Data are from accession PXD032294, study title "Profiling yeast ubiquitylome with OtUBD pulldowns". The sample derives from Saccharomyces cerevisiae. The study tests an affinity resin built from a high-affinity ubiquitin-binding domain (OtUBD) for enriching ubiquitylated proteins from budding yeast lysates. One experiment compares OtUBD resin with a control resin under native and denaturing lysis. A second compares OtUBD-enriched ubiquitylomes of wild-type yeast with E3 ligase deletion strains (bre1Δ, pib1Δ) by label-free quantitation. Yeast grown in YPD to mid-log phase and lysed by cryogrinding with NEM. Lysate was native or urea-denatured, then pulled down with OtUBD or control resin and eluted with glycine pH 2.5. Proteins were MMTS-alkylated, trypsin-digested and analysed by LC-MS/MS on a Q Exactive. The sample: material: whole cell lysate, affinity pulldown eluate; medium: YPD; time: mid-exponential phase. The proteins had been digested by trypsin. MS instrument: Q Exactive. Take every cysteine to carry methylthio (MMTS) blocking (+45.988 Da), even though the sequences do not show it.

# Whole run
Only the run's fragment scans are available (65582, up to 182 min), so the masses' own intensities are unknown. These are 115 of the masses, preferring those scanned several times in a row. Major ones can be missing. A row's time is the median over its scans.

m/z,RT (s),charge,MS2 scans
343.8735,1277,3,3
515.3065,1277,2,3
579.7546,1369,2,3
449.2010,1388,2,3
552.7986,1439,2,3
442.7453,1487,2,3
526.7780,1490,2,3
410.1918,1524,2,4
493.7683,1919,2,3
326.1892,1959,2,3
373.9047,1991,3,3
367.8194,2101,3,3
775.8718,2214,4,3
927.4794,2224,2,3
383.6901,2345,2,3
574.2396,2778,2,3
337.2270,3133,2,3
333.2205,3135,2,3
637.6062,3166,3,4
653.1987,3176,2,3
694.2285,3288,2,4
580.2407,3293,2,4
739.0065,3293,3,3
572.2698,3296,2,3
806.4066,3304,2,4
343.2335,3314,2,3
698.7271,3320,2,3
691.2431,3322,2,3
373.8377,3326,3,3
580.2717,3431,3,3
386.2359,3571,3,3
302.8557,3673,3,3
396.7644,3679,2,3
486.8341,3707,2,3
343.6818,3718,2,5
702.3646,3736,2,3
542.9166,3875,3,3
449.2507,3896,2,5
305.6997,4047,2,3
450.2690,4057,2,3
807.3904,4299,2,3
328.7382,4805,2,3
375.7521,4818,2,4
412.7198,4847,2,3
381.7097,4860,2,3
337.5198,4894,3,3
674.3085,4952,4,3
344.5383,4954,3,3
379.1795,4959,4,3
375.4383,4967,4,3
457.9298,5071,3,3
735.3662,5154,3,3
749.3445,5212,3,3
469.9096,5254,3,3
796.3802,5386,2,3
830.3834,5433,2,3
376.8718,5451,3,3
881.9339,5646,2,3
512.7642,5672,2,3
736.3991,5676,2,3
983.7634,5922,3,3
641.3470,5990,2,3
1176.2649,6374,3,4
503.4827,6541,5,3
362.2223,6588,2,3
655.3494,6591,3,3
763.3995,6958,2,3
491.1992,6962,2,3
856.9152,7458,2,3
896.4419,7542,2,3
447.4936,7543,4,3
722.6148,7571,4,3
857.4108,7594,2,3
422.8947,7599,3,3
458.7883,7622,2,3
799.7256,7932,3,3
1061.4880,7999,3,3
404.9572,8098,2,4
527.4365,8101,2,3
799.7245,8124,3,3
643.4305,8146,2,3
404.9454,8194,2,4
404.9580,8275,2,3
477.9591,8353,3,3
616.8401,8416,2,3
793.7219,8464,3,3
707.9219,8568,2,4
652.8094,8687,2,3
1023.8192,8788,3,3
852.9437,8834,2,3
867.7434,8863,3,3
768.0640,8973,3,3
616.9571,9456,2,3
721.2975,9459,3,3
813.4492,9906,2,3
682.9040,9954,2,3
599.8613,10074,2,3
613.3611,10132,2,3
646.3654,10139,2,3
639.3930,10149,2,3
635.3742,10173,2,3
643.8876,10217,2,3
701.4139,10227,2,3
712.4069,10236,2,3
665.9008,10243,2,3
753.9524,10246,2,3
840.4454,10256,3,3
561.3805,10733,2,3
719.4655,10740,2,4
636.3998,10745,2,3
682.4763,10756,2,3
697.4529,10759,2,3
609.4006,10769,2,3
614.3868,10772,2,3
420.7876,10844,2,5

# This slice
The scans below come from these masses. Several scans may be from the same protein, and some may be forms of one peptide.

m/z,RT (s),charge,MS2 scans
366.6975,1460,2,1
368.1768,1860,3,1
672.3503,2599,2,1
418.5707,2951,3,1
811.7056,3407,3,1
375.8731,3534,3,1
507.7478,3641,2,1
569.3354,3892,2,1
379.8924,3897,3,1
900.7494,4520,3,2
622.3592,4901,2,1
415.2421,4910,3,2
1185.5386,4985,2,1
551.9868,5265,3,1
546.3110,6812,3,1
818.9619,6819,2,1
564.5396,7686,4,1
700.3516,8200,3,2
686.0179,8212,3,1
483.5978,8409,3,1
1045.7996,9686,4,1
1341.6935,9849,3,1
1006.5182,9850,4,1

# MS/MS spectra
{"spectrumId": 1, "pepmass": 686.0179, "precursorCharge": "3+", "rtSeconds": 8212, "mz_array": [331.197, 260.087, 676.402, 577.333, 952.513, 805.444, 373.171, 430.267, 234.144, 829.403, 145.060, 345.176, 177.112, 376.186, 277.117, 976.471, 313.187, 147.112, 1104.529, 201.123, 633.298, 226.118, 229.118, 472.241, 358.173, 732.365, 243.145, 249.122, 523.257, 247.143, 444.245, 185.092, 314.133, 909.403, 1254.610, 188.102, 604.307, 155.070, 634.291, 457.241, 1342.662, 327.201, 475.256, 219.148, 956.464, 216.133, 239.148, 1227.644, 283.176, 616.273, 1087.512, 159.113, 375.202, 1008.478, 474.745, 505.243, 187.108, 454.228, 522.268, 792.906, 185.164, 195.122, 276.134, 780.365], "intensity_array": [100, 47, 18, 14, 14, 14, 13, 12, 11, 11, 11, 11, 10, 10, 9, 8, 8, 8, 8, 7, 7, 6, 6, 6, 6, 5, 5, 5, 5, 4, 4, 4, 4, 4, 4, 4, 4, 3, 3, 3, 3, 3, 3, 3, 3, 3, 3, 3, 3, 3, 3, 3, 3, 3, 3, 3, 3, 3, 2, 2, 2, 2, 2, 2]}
Candidates:
  SGDLVNKDFQFEVFVPSK | 99%
Assigned peaks: b2+ = 145.06; y1+ = 147.11; internal PS = 185.09; internal DL-CO = 201.12; y2-H2O+ = 216.13; internal VF-CO = 219.15; internal DL = 229.12; y2+ = 234.14; internal NK = 243.15; internal VF = 247.14; internal FE-CO = 249.12; b3+ = 260.09; internal FQ = 276.13; internal FE = 277.12; y3-H2O+ = 313.19; internal LVN = 327.20; y3+ = 331.20; a4+ = 345.18; internal NKD = 358.17; b4+ = 373.17; internal FEV = 376.19; y4+ = 430.27; a5+ = 444.25; b5-H2O+ = 454.23; internal VNKD = 457.24; b5+ = 472.24; internal EVFV = 475.26; internal NKDF = 505.24; internal FEVF = 523.26; y5+ = 577.33; y6+ = 676.40; y13++ = 792.91; y7+ = 805.44; b8+ = 829.40; y8+ = 952.51; b9+ = 976.47; b10-NH3+ = 1087.51; b10+ = 1104.53; y10+ = 1227.64; y11+ = 1342.66

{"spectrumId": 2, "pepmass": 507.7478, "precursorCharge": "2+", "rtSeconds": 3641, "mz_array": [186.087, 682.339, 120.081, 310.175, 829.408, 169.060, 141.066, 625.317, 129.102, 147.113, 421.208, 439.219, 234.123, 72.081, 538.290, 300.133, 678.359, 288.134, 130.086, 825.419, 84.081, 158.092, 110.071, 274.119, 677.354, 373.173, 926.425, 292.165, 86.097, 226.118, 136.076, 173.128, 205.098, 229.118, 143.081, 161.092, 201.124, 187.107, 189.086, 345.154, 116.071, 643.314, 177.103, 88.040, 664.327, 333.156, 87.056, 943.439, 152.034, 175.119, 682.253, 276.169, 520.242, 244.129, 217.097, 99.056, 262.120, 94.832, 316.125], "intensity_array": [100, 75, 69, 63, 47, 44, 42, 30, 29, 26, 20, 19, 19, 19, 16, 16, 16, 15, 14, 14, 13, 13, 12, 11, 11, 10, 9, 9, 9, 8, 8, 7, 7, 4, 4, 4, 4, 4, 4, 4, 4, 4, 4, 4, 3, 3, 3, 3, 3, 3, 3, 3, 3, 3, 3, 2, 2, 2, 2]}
Candidates:
  ANFGSVEYK | 99%
Assigned peaks: Imm-V = 72.08; Imm-K-NH3 = 84.08; Imm-N = 87.06; Imm-F = 120.08; y1-H2O+ = 129.10; y1-NH3+ = 130.09; Imm-Y = 136.08; y1+ = 147.11; a2+ = 158.09; b2-NH3+ = 169.06; internal FG-CO = 177.10; b2+ = 186.09; internal SV = 187.11; internal VE-CO = 201.12; internal FG = 205.10; internal GSV-H2O = 226.12; internal VE = 229.12; internal NF-CO = 234.12; internal GSV = 244.13; internal NF = 262.12; y2-H2O+ = 292.17; y2+ = 310.18; b3-NH3+ = 316.13; b3+ = 333.16; internal GSVE = 373.17; y3-H2O+ = 421.21; y3+ = 439.22; y4+ = 538.29; y5+ = 625.32; y6-H2O+ = 664.33; y6+ = 682.34; y7+ = 829.41; y8-NH3+ = 926.43

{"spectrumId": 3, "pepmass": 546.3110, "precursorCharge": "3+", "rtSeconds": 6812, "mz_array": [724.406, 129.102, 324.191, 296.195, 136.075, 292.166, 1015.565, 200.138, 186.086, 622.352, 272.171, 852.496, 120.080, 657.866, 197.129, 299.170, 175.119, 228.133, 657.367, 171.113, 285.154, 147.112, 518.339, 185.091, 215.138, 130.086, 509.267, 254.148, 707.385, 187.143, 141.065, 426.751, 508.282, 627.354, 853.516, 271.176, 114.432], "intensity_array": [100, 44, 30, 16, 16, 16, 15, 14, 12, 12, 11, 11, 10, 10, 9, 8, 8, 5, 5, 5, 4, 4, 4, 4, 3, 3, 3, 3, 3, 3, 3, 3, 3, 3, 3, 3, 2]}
Candidates:
  (pyro)-QLVANIYKPNQIPR | 99%
Assigned peaks: Imm-Y = 136.08; internal VA = 171.11; y1+ = 175.12; internal AN = 186.09; a2+ = 197.13; internal NI-CO = 200.14; internal NI = 228.13; y2+ = 272.17; internal VAN = 285.15; internal YK = 292.17; a3+ = 296.20; internal ANI = 299.17; b3+ = 324.19; y7++ = 426.75; y8++ = 508.28; b5+ = 509.27; b6+ = 622.35; y5+ = 627.35; y11++ = 657.37; y6-NH3+ = 707.39; y6+ = 724.41; y7+ = 852.50; y8+ = 1015.57

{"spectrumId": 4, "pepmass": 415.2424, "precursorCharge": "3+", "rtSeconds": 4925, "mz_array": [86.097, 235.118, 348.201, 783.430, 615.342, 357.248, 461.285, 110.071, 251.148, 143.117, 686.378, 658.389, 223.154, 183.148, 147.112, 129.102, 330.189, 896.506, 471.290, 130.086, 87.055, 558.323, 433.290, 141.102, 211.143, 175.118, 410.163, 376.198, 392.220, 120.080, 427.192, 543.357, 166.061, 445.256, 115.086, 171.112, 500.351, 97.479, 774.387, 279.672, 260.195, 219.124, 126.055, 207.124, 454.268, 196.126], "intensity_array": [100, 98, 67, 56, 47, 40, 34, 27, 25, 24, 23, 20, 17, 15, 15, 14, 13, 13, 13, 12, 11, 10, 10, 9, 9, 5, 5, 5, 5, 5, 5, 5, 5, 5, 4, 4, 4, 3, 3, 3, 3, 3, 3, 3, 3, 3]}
Candidates:
  LPHIPAGSNPLK | 99%
Assigned peaks: Imm-L/I = 86.10; Imm-N = 87.06; Imm-H = 110.07; y1-H2O+ = 129.10; y1-NH3+ = 130.09; y1+ = 147.11; a2+ = 183.15; internal PH-CO = 207.12; b2+ = 211.14; internal HI-CO = 223.15; internal PH = 235.12; internal HI = 251.15; y2+ = 260.20; b5++ = 279.67; b3-H2O+ = 330.19; b3+ = 348.20; y3+ = 357.25; y8++ = 392.22; internal PAGSN = 427.19; a4+ = 433.29; internal PHIP = 445.26; y4-NH3+ = 454.27; b4+ = 461.29; y4+ = 471.29; y5+ = 558.32; y6+ = 615.34; y7+ = 686.38; y8+ = 783.43

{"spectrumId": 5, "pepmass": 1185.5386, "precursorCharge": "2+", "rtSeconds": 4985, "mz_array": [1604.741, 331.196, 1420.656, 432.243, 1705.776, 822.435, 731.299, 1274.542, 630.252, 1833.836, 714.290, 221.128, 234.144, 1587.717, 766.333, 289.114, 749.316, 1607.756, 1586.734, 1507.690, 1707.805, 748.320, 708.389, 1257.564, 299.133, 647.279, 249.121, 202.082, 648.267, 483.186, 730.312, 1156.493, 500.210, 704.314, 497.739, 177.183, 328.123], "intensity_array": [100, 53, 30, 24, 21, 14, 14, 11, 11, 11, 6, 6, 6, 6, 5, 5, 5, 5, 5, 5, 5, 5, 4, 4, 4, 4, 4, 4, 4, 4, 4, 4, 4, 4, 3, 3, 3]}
Candidates:
  TFSNSGATPSPEQEDNYLTPSK | 99%
Assigned peaks: internal SN = 202.08; a2+ = 221.13; y2+ = 234.14; b2+ = 249.12; internal SNS = 289.11; y3+ = 331.20; y4+ = 432.24; b7-H2O+ = 647.28; b7-NH3+ = 648.27; y6+ = 708.39; b8-H2O+ = 748.32; b8-NH3+ = 749.32; b8+ = 766.33; y7+ = 822.44; y12+ = 1420.66; y13+ = 1507.69; y14-H2O+ = 1586.73; y14-NH3+ = 1587.72; y14+ = 1604.74; y15+ = 1705.78; y17+ = 1833.84

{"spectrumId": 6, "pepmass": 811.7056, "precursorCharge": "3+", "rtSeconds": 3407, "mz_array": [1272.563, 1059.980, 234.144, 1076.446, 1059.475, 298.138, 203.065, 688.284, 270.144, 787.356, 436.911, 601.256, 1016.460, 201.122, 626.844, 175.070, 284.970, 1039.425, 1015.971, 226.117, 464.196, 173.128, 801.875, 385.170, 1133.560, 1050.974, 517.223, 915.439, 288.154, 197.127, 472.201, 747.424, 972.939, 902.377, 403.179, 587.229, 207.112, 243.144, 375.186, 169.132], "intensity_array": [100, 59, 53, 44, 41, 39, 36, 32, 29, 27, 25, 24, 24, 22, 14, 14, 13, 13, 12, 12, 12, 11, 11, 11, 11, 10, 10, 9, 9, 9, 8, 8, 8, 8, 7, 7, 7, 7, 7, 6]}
Candidates:
  N(deam)SLSSDNLSNKPVSSDVSHDDSK | 98%
Assigned peaks: internal PV-CO = 169.13; internal SL-CO = 173.13; a2+ = 175.07; internal PV = 197.13; internal SL = 201.12; b2+ = 203.07; y2+ = 234.14; internal NK = 243.14; a3+ = 288.15; b3-H2O+ = 298.14; a4+ = 375.19; b4-H2O+ = 385.17; b4+ = 403.18; y4+ = 464.20; b5-H2O+ = 472.20; b6-H2O+ = 587.23; y5+ = 601.26; y6+ = 688.28; y7+ = 787.36; y8+ = 902.38; y19++ = 1015.97; y20-NH3++ = 1050.97; y20++ = 1059.48; y20++ M+1 = 1059.98; y10+ = 1076.45; y12+ = 1272.56

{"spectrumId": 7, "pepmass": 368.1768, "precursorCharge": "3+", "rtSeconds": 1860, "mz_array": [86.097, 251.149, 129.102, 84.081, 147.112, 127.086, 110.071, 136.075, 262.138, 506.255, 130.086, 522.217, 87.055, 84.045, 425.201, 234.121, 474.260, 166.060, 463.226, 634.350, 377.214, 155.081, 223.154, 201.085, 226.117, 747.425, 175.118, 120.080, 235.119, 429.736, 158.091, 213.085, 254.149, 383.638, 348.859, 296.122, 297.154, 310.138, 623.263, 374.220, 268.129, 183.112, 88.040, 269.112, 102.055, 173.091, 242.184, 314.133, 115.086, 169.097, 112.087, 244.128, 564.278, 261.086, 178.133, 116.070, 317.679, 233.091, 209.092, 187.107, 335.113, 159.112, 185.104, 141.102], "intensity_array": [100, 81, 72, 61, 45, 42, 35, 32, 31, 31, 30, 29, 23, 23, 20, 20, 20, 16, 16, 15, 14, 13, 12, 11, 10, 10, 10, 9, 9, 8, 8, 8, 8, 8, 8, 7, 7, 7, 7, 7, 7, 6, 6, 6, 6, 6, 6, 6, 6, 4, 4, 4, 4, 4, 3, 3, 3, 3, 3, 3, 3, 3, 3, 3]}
Candidates:
  LHPDTNYDK | 99%
Assigned peaks: Imm-K-NH3 = 84.08; Imm-L/I = 86.10; Imm-N = 87.06; Imm-D = 88.04; Imm-H = 110.07; y1-H2O+ = 129.10; y1-NH3+ = 130.09; Imm-Y = 136.08; y1+ = 147.11; internal PD = 213.09; a2+ = 223.15; internal HP = 235.12; y2-H2O+ = 244.13; b2+ = 251.15; y2+ = 262.14; internal PDT-H2O = 296.12; internal PDT = 314.13; y3+ = 425.20; b4+ = 463.23; y4-NH3+ = 522.22; b5+ = 564.28; y5-NH3+ = 623.26

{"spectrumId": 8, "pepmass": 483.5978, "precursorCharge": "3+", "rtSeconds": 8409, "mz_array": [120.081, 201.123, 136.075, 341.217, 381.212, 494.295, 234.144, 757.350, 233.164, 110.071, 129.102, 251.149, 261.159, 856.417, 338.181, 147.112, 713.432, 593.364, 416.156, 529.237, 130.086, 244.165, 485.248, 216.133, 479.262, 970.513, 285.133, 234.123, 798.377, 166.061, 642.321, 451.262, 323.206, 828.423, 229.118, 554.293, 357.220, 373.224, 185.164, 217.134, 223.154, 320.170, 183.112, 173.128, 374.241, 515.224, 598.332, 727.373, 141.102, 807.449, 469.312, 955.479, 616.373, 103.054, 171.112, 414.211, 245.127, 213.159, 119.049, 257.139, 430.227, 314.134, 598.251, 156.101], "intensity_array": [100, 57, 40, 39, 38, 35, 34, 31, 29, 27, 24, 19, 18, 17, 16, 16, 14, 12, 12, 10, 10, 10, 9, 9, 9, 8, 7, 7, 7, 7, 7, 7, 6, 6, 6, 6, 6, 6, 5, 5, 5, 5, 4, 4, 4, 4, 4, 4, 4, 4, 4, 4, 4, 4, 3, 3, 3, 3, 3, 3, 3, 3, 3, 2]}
Candidates:
  DLLHYDVVIFSK | 99%
Assigned peaks: Imm-H = 110.07; Imm-F = 120.08; y1-H2O+ = 129.10; y1-NH3+ = 130.09; Imm-Y = 136.08; y1+ = 147.11; internal VI-CO = 185.16; a2+ = 201.12; internal VI = 213.16; y2-H2O+ = 216.13; internal LH-CO = 223.15; b2+ = 229.12; internal IF-CO = 233.16; y2+ = 234.14; internal LH = 251.15; internal IF = 261.16; y3+ = 381.21; internal LHY = 414.21; internal HYD = 416.16; a4+ = 451.26; b4+ = 479.26; y4+ = 494.30; internal HYDV = 515.22; internal LHYD = 529.24; y9++ = 554.29; y5+ = 593.36; b5+ = 642.32; b6+ = 757.35; a7+ = 828.42; b7+ = 856.42; b8+ = 955.48; y8+ = 970.51

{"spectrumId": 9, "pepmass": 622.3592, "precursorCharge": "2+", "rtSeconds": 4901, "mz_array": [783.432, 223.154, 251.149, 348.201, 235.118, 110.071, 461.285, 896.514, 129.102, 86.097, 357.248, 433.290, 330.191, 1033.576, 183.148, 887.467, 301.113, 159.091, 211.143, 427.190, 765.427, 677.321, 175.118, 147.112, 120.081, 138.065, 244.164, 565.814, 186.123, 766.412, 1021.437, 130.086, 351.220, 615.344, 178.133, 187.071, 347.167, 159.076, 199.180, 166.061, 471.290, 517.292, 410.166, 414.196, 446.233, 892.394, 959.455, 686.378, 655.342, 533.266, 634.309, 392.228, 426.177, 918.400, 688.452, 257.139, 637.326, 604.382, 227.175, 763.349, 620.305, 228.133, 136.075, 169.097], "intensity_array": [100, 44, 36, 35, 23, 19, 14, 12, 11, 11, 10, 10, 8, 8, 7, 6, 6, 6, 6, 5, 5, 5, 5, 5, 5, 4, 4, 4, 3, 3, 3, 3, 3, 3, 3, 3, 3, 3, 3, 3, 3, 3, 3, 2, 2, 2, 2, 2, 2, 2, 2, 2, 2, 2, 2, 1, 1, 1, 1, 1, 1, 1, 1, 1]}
The same neutral mass as scan 4, at another charge and at about the same time. Recurring here: that scan's b3+, b4+, y1+, y3+, y4+, y6+, y7+ and y8+.
Candidates:
  LPHIPAGSNPLK | 99%
Assigned peaks: Imm-L/I = 86.10; Imm-H = 110.07; y1-H2O+ = 129.10; y1-NH3+ = 130.09; y1+ = 147.11; internal PA = 169.10; a2+ = 183.15; b2+ = 211.14; internal HI-CO = 223.15; internal PH = 235.12; internal HI = 251.15; b3-H2O+ = 330.19; b3+ = 348.20; y3+ = 357.25; internal PAGSN = 427.19; a4+ = 433.29; b4+ = 461.29; y4+ = 471.29; y10++ = 517.29; y11++ = 565.81; y6+ = 615.34; y7+ = 686.38; y8-H2O+ = 765.43; y8-NH3+ = 766.41; y8+ = 783.43; b9+ = 887.47; y9+ = 896.51; y10+ = 1033.58
Looks chimeric with: DANLVFGKEEETSVGDR/3 at m/z 622.63, with y1+ = 175.12; b2+ = 187.07; b3+ = 301.11; y3+ = 347.17; b4+ = 414.20; y4+ = 446.23; y5+ = 533.27; y6+ = 634.31; y7+ = 763.35; y8+ = 892.39; y9+ = 1021.44

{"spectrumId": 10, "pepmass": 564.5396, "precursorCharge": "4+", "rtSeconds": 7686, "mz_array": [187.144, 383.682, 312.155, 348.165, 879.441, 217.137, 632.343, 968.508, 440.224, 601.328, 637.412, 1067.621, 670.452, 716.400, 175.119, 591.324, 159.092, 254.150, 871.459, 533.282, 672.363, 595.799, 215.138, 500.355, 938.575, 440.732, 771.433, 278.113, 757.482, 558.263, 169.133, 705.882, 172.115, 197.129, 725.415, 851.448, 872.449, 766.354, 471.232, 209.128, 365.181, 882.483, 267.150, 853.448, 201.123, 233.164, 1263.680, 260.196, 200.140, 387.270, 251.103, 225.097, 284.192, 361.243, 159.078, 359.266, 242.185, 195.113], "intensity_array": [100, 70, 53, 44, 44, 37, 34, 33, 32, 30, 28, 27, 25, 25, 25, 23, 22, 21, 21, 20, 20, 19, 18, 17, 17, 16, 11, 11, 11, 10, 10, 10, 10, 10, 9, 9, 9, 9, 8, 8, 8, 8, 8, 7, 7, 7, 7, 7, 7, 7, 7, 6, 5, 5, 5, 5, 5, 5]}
Candidates:
  RGAADSHAIPVDPPSYFDVLK | 99%
Assigned peaks: y2-H2O+ = 242.19; y2+ = 260.20; internal PVD = 312.16; b7++ = 348.17; y3+ = 359.27; b8++ = 383.68; b9++ = 440.22; b5+ = 471.23; y9++ = 533.28; b6+ = 558.26; b12++ = 595.80; b8+ = 766.35; a9+ = 851.45; y7-H2O+ = 853.45; y7+ = 871.46; b9+ = 879.44; y8+ = 968.51

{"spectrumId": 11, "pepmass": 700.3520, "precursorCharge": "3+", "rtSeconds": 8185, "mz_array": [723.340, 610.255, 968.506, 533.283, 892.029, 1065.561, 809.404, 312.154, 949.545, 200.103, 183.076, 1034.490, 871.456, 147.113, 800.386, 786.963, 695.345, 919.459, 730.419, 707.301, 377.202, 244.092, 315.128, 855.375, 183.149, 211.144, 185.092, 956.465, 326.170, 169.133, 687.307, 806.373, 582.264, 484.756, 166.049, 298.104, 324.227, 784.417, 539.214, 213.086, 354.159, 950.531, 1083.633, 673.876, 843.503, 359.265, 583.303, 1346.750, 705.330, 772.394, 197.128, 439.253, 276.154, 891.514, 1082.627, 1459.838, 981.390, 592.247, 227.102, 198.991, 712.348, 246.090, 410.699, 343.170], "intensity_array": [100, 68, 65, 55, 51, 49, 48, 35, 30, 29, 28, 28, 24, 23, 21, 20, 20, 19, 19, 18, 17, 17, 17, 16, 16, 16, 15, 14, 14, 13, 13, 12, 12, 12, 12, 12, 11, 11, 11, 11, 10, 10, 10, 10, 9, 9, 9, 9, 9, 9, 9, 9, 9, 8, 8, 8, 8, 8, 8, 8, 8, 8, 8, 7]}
Against scan 10, this peptide measures about 156.10 Da lighter. Recurring here: scan 10's y3+, y7+, y8+ and y9++. Moved by the same mass: that scan's b5+ to 315.13 (b4+ here), b8+ to 610.26 (b7+ here), b9+ to 723.34 (b8+ here).
Candidates:
  GAADSHAIPVDPPSYFDVLK | 99%
Assigned peaks: y1+ = 147.11; internal PV-CO = 169.13; internal IP-CO = 183.15; internal PS = 185.09; internal PV = 197.13; b3+ = 200.10; internal IP = 211.14; internal DP = 213.09; internal PVD = 312.15; b4+ = 315.13; y3+ = 359.27; b9++ = 410.70; y8++ = 484.76; y9++ = 533.28; b6+ = 539.21; a7+ = 582.26; b7-H2O+ = 592.25; b7+ = 610.26; a8+ = 695.35; b8-H2O+ = 705.33; internal PPSYFD = 707.30; b8+ = 723.34; y14-NH3++ = 772.39; y6+ = 784.42; y7+ = 871.46; b10+ = 919.46; y8+ = 968.51; b11+ = 1034.49; y9+ = 1065.56
Looks chimeric with: NMELSYNEYFPETTSFK/3 at m/z 700.65, with b2+ = 246.09; y5+ = 583.30; y6+ = 712.35; y7+ = 809.40; y8+ = 956.47; b8+ = 981.39

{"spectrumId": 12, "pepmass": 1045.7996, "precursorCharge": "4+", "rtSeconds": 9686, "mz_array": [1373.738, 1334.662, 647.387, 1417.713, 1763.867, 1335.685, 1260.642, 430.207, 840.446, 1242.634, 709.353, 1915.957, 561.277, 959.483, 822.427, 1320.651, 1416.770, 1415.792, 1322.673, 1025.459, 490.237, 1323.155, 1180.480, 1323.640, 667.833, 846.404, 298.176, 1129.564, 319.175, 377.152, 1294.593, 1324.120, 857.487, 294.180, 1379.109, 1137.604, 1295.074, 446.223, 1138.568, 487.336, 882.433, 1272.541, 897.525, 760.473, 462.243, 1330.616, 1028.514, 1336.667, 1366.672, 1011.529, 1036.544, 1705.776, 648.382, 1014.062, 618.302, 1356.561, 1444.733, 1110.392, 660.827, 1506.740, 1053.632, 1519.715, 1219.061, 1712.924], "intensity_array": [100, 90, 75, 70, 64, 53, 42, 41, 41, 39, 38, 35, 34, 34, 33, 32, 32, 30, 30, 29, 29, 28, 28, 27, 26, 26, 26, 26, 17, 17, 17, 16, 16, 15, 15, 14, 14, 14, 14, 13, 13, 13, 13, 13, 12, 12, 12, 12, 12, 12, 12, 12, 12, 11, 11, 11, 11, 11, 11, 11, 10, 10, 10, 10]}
Candidates:
  ELTSPQALPLSPITSPILNYQPLSNSPPPDFDFDLAKR picked at isotope +1 | 55%
Assigned peaks: internal PLS = 298.18; y4+ = 487.34; y11++ = 660.83; y12++ = 709.35; b8-H2O+ = 822.43; b8+ = 840.45; y8+ = 1011.53; b11+ = 1137.60; y11+ = 1320.65; y23++ = 1322.67; y12+ = 1417.71; y17+ = 1915.96

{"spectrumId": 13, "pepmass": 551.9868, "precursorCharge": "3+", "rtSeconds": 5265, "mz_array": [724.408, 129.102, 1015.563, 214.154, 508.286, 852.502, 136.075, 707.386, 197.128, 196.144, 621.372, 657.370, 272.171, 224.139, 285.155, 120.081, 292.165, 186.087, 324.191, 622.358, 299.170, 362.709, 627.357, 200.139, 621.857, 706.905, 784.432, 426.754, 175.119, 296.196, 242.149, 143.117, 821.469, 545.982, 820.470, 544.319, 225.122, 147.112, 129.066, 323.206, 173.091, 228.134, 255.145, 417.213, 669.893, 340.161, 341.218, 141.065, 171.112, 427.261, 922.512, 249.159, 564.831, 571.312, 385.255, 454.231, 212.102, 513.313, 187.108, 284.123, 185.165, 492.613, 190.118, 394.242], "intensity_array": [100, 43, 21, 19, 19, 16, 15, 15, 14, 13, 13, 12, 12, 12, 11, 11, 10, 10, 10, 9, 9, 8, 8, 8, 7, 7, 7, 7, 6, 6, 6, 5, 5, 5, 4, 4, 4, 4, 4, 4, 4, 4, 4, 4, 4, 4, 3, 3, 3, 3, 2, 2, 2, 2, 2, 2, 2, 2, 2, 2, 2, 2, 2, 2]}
Against scan 3, the neutral mass is about 17.03 Da heavier. The peaks in common include scan 3's y2+, y5+, y6+, y7+, y7++, y8+, y8++ and y11++. Shifted by that mass: scan 3's b3+ to 341.22.
Candidates:
  QLVANIYKPNQIPR | 99%
Assigned peaks: Imm-Y = 136.08; internal VA-CO = 143.12; internal VA = 171.11; y1+ = 175.12; internal AN = 186.09; internal NI-CO = 200.14; internal PN = 212.10; a2+ = 214.15; b2-H2O+ = 224.14; b2-NH3+ = 225.12; internal NI = 228.13; b2+ = 242.15; y2-NH3+ = 255.15; y2+ = 272.17; internal VAN = 285.16; internal YK = 292.17; internal ANI = 299.17; b3-H2O+ = 323.21; b3-NH3+ = 324.19; internal PNQ = 340.16; b3+ = 341.22; y6++ = 362.71; y3+ = 385.26; b4-H2O+ = 394.24; y7++ = 426.75; y8++ = 508.29; y4+ = 513.31; p-H2O+++ = 545.98; y9++ = 564.83; b10++ = 571.31; b6-H2O+ = 621.37; y10++ = 621.86; b6-NH3+ = 622.36; y5+ = 627.36; y11++ = 657.37; y12++ = 706.91; y6-NH3+ = 707.39; y6+ = 724.41; b7-H2O+ = 784.43; y7+ = 852.50; y8+ = 1015.56

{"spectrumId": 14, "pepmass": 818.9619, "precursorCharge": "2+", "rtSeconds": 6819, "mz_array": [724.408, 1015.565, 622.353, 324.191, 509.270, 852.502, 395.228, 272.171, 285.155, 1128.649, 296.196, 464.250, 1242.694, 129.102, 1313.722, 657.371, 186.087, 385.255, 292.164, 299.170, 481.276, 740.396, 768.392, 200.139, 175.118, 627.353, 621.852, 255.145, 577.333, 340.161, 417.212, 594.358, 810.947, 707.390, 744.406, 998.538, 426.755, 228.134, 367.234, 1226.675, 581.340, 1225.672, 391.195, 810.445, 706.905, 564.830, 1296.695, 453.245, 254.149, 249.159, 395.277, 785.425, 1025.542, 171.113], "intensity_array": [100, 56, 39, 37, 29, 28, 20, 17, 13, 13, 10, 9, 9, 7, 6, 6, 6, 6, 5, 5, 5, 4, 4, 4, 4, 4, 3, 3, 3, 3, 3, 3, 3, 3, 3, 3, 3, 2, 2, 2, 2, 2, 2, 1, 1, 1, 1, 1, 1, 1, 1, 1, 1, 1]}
The same neutral mass as scan 3, in a different charge state and at about the same time. Shared peaks include scan 3's y1+, y2+, y5+, y6+, y7+, y7++, y8+ and y11++.
Candidates:
  (pyro)-QLVANIYKPNQIPR | 99%
Assigned peaks: internal VA = 171.11; y1+ = 175.12; internal AN = 186.09; internal NI-CO = 200.14; internal NI = 228.13; y2-NH3+ = 255.15; y2+ = 272.17; internal VAN = 285.16; internal YK = 292.16; a3+ = 296.20; internal ANI = 299.17; b3+ = 324.19; internal PNQ = 340.16; a4+ = 367.23; y3+ = 385.26; internal NIY = 391.20; b4+ = 395.23; y7++ = 426.76; internal PNQI = 453.25; a5+ = 481.28; b5+ = 509.27; y9++ = 564.83; a6+ = 594.36; y10++ = 621.85; b6+ = 622.35; y5+ = 627.35; y11++ = 657.37; y12++ = 706.91; y6+ = 724.41; b7-NH3+ = 768.39; b7+ = 785.43; p-NH3++ = 810.45; y7+ = 852.50; y8-NH3+ = 998.54; y8+ = 1015.57; y9+ = 1128.65; y10-NH3+ = 1225.67; y10-NH3+ M+1 = 1226.68; y10+ = 1242.69; y11-NH3+ = 1296.70; y11+ = 1313.72

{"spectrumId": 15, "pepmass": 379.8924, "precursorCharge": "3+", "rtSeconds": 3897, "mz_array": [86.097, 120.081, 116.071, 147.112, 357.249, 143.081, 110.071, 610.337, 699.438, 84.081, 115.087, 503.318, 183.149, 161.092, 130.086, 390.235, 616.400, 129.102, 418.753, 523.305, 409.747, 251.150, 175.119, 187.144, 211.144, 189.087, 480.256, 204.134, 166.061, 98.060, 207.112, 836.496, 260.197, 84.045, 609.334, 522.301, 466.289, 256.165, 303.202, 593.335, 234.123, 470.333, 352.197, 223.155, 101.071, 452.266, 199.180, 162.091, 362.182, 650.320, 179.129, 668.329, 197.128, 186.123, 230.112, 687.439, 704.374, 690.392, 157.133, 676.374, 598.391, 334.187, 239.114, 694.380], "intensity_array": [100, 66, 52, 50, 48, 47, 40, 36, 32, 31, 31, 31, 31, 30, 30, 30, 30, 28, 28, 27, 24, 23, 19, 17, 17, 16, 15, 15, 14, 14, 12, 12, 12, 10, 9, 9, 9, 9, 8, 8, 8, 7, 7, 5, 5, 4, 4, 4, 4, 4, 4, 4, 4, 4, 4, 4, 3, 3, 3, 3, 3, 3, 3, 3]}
Candidates:
  STIHTQLPIK | 99%
Assigned peaks: Imm-Q-NH3 = 84.05; Imm-K-NH3 = 84.08; Imm-L/I = 86.10; Imm-Q = 101.07; Imm-H = 110.07; y1-H2O+ = 129.10; y1-NH3+ = 130.09; y1+ = 147.11; a2+ = 161.09; y3++ = 179.13; b2+ = 189.09; y2+ = 260.20; internal TIH-H2O = 334.19; internal TIH = 352.20; y3+ = 357.25; y7-H2O++ = 409.75; y7++ = 418.75; y8-H2O++ = 466.29; y4+ = 470.33; internal IHTQ = 480.26; y5+ = 598.39; b6-H2O+ = 650.32; b6+ = 668.33; y6+ = 699.44; y7+ = 836.50

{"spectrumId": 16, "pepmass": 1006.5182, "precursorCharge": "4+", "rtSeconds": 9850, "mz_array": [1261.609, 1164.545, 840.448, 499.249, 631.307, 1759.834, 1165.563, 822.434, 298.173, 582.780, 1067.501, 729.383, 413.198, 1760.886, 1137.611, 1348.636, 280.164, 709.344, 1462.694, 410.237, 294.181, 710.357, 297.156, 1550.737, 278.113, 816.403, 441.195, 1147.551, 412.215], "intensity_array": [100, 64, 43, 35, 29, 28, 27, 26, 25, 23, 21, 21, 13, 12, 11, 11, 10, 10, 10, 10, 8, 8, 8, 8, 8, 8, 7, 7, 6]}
Candidates:
  ELTSPQALPLSPITSPILNYQPLSNSPPPDFDFDLAK | 60%
Assigned peaks: internal NY = 278.11; internal PLS-H2O = 280.16; internal PQA = 297.16; internal PLS = 298.17; internal PQAL = 410.24; internal PLSN = 412.22; b4-H2O+ = 413.20; internal PLSNS = 499.25; y10++ = 582.78; y11++ = 631.31; b7-H2O+ = 709.34; b8-H2O+ = 822.43; b8+ = 840.45; y9+ = 1067.50; b11+ = 1137.61; y10+ = 1164.55; y11+ = 1261.61; y12+ = 1348.64; y13+ = 1462.69; y16+ = 1759.83

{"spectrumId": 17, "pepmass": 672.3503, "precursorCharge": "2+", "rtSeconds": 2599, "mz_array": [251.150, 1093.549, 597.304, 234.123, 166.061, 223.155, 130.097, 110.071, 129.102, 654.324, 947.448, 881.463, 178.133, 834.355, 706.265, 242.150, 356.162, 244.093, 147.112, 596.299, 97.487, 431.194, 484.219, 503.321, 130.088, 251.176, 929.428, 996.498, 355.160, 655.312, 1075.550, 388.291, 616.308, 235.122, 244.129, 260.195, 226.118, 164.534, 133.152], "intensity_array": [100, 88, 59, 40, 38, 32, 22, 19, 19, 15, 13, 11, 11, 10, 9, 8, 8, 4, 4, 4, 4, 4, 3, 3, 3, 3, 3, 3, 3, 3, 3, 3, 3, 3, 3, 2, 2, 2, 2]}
Relative to scan 7, this peptide measures about 241.18 Da heavier. Shared peaks include that scan's b2+ and y1+. Moved by the same mass: scan 7's y2+ to 503.32 (y4+ here).
Candidates:
  LHPDTNYDKIK | 99%
Assigned peaks: Imm-H = 110.07; y1-H2O+ = 129.10; y1-NH3+ = 130.09; y1+ = 147.11; a2+ = 223.16; internal DK = 244.13; b2+ = 251.15; y2+ = 260.20; y3+ = 388.29; y4+ = 503.32; internal PDTNYD = 706.27; y7+ = 881.46; y8+ = 996.50; y9-H2O+ = 1075.55; y9+ = 1093.55

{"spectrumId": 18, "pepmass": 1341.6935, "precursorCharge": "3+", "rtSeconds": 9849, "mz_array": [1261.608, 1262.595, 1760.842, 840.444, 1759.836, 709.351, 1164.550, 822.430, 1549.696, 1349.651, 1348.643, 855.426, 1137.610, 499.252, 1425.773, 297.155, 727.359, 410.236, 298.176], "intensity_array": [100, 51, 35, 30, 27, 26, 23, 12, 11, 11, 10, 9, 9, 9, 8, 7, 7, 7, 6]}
Candidates:
  ELTSPQALPLSPITSPILNYQPLSNSPPPDFDFDLAK | 90%
Assigned peaks: internal PQA = 297.16; internal PLS = 298.18; internal PQAL = 410.24; internal PLSNS = 499.25; b7-H2O+ = 709.35; b7+ = 727.36; b8-H2O+ = 822.43; b8+ = 840.44; y7+ = 855.43; b11+ = 1137.61; y10+ = 1164.55; y11+ = 1261.61; y12+ = 1348.64; y12+ M+1 = 1349.65; y14+ = 1549.70; y16+ = 1759.84; y16+ M+1 = 1760.84

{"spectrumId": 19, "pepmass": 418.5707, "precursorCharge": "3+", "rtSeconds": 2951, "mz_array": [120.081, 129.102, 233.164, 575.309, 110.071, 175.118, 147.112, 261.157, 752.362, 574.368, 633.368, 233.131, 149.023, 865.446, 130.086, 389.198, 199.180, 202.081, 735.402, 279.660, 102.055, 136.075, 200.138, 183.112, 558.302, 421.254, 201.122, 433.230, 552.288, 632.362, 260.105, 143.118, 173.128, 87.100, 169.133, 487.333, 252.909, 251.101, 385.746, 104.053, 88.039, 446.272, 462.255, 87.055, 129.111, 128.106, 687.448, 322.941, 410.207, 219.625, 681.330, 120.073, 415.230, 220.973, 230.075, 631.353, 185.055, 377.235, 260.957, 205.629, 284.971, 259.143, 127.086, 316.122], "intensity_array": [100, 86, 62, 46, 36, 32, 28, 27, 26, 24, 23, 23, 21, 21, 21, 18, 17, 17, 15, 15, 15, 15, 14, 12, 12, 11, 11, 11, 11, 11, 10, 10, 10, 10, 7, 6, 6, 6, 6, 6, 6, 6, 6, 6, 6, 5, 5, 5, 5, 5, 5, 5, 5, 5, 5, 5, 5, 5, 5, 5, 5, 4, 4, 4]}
Candidates:
  KFLLAEHNGPK | 99%
Assigned peaks: Imm-N = 87.06; Imm-E = 102.06; Imm-H = 110.07; Imm-F = 120.08; y1-H2O+ = 129.10; y1-NH3+ = 130.09; y1+ = 147.11; b2-NH3+ = 259.14; y4+ = 415.23; y8++ = 433.23; y5+ = 552.29; y6+ = 681.33; y7+ = 752.36; y8+ = 865.45

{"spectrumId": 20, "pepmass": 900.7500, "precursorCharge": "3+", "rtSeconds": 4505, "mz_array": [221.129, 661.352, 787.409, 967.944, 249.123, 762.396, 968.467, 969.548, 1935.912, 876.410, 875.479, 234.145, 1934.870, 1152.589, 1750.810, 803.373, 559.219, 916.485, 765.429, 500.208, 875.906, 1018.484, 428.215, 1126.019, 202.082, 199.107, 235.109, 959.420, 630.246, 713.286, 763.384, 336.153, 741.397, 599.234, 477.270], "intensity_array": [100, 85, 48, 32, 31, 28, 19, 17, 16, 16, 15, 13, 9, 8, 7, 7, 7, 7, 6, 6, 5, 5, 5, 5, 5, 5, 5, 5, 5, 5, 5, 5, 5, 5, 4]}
Compared with scan 5, the neutral mass is about 330.17 Da heavier. Shared peaks include that scan's b2+ and y2+. Moved by the same mass: scan 5's y3+ to 661.35 (y6+ here), y4+ to 762.40 (y7+ here), y7+ to 1152.59 (y10+ here), y12+ to 1750.81 (y15+ here), y14+ to 1934.87 (y17+ here).
Candidates:
  TFSNSGATPSPEQEDNYLTPSKDSK | 99%
Assigned peaks: internal TP = 199.11; internal SN = 202.08; a2+ = 221.13; y2+ = 234.15; internal FS = 235.11; b2+ = 249.12; b3+ = 336.15; internal PSKD = 428.22; y4+ = 477.27; internal PEQED = 599.23; y6+ = 661.35; y7+ = 762.40; y8+ = 875.48; y15++ = 875.91; y17-NH3++ = 959.42; y17++ = 967.94; y18++ = 1018.48; y21++ = 1126.02; y10+ = 1152.59; y15+ = 1750.81; y17+ = 1934.87

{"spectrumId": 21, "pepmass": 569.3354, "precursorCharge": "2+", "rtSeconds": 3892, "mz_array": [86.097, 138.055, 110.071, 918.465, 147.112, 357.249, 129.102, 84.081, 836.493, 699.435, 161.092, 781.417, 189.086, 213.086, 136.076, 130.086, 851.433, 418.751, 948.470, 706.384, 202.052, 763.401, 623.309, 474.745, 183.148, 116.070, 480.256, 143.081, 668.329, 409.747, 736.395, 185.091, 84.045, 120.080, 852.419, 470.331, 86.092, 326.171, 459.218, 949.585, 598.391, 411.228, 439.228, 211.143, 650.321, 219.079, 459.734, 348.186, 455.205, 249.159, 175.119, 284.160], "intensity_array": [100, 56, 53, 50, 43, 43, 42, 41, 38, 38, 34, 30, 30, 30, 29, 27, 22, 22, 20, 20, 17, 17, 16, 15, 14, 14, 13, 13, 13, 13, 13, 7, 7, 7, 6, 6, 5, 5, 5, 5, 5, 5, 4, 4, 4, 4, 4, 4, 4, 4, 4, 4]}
Same neutral mass as scan 15, at another charge and at about the same time. Recurring here: that scan's b6+, y1+, y3+, y4+, y5+, y6+, y7+ and y7++.
Candidates:
  STIHTQLPIK | 99%
Assigned peaks: Imm-Q-NH3 = 84.05; Imm-K-NH3 = 84.08; Imm-L/I = 86.10; Imm-H = 110.07; y1-H2O+ = 129.10; y1-NH3+ = 130.09; y1+ = 147.11; a2+ = 161.09; internal LP-CO = 183.15; b2+ = 189.09; internal LP = 211.14; b3-H2O+ = 284.16; y3+ = 357.25; y7-H2O++ = 409.75; y7++ = 418.75; b4+ = 439.23; y4+ = 470.33; internal IHTQ = 480.26; y5+ = 598.39; b6-H2O+ = 650.32; b6+ = 668.33; y6+ = 699.44; b7-H2O+ = 763.40; b7+ = 781.42; y7+ = 836.49; y8+ = 949.59

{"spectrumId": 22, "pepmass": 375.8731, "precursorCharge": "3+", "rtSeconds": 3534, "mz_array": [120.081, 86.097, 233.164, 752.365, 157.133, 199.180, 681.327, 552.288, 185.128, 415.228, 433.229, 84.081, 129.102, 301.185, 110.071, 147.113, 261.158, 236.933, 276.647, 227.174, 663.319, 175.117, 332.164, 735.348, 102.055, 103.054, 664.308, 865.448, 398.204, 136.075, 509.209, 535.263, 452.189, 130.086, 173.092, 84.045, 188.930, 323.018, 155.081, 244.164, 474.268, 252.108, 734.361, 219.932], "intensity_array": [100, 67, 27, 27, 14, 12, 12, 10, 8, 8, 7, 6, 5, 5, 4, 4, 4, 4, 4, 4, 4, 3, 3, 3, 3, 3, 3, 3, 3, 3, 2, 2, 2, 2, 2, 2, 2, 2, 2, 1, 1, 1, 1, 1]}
Relative to scan 19, this peptide measures about 128.09 Da lighter. Shared peaks include scan 19's y1+, y4+, y5+, y6+, y7+, y8+ and y8++.
Candidates:
  FLLAEHNGPK | 99%
Assigned peaks: Imm-E-H2O = 84.05; Imm-K-NH3 = 84.08; Imm-L/I = 86.10; Imm-E = 102.06; Imm-H = 110.07; Imm-F = 120.08; y1-H2O+ = 129.10; y1-NH3+ = 130.09; y1+ = 147.11; internal GP = 155.08; internal LA-CO = 157.13; internal LA = 185.13; internal LL-CO = 199.18; internal LL = 227.17; a2+ = 233.16; y2+ = 244.16; internal HN = 252.11; b2+ = 261.16; y5++ = 276.65; y3+ = 301.19; y6-H2O++ = 332.16; y4-NH3+ = 398.20; y4+ = 415.23; y8++ = 433.23; internal AEHN = 452.19; y5-NH3+ = 535.26; y5+ = 552.29; y6-H2O+ = 663.32; y6-NH3+ = 664.31; y6+ = 681.33; y7-H2O+ = 734.36; y7+ = 752.37; y8+ = 865.45

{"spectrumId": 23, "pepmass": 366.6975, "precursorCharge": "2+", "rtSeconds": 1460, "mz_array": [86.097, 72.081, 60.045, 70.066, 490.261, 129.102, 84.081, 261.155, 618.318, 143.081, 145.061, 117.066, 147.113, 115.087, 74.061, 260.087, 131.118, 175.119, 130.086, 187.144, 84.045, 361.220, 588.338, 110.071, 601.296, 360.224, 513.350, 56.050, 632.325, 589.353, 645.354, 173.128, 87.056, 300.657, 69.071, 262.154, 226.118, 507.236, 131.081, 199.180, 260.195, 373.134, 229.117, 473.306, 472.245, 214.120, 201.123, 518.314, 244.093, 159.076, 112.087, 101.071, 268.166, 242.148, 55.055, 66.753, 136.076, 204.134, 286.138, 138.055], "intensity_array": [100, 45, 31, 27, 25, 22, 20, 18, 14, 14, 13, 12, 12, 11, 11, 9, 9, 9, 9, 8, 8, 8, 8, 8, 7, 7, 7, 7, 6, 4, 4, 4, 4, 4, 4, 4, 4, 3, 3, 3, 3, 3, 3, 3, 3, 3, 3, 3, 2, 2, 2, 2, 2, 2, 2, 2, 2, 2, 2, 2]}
Against scan 1, this peptide measures about 1323.65 Da lighter. Shared peaks include scan 1's b2+, b3+, b5+ and y1+.
Candidates:
  SGDLVNK | 99%
Assigned peaks: a1+ = 60.05; Imm-V = 72.08; Imm-K-NH3 = 84.08; Imm-L/I = 86.10; Imm-N = 87.06; a2+ = 117.07; y1-H2O+ = 129.10; y1-NH3+ = 130.09; b2+ = 145.06; y1+ = 147.11; internal DL-CO = 201.12; internal VN = 214.12; internal DL = 229.12; b3+ = 260.09; y2+ = 261.16; internal GDL = 286.14; y3+ = 360.22; b5+ = 472.25; y4+ = 473.31; y5+ = 588.34; y6+ = 645.35

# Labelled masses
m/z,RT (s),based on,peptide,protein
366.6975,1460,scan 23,SGDLVNK,ALY1
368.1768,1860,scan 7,LHPDTNYDK,ALY1
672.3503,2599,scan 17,LHPDTNYDKIK,ALY1
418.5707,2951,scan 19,KFLLAEHNGPK,ALY1
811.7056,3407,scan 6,N(deam)SLSSDNLSNKPVSSDVSHDDSK,ALY1
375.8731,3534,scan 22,FLLAEHNGPK,ALY1
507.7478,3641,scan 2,ANFGSVEYK,ALY1
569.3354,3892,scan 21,STIHTQLPIK,ALY1
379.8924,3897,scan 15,STIHTQLPIK,ALY1
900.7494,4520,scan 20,TFSNSGATPSPEQEDNYLTPSKDSK,ALY1
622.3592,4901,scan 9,LPHIPAGSNPLK,ALY1
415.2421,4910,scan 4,LPHIPAGSNPLK,ALY1
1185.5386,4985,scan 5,TFSNSGATPSPEQEDNYLTPSK,ALY1
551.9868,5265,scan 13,QLVANIYKPNQIPR,ALY1
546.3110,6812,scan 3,(pyro)-QLVANIYKPNQIPR,ALY1
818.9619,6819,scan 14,(pyro)-QLVANIYKPNQIPR,ALY1
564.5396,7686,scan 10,RGAADSHAIPVDPPSYFDVLK,ALY1
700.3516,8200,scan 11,GAADSHAIPVDPPSYFDVLK,ALY1
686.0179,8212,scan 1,SGDLVNKDFQFEVFVPSK,ALY1
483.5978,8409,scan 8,DLLHYDVVIFSK,ALY1
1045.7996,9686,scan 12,ELTSPQALPLSPITSPILNYQPLSNSPPPDFDFDLAKR picked at isotope +1 (uncertain),"ALY1, if the peptide is right"
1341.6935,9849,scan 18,ELTSPQALPLSPITSPILNYQPLSNSPPPDFDFDLAK,ALY1
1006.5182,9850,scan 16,ELTSPQALPLSPITSPILNYQPLSNSPPPDFDFDLAK (uncertain),"ALY1, if the peptide is right"

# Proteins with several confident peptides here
- Scans 1, 2, 3, 4, 5, 6, 7, 8, 9, 10, 11, 13, 14, 15, 17, 18, 19, 20, 21, 22 and 23: 17 peptides of Arrestin-related trafficking adapter 6 (ALY1, P36117). These scans cover residues 181-203, 243-267, 295-303, 316-325, 349-360, 414-436, 449-466, 473-483 and 620-691 of its 915 residues. Scans 12 and 16 may belong here too.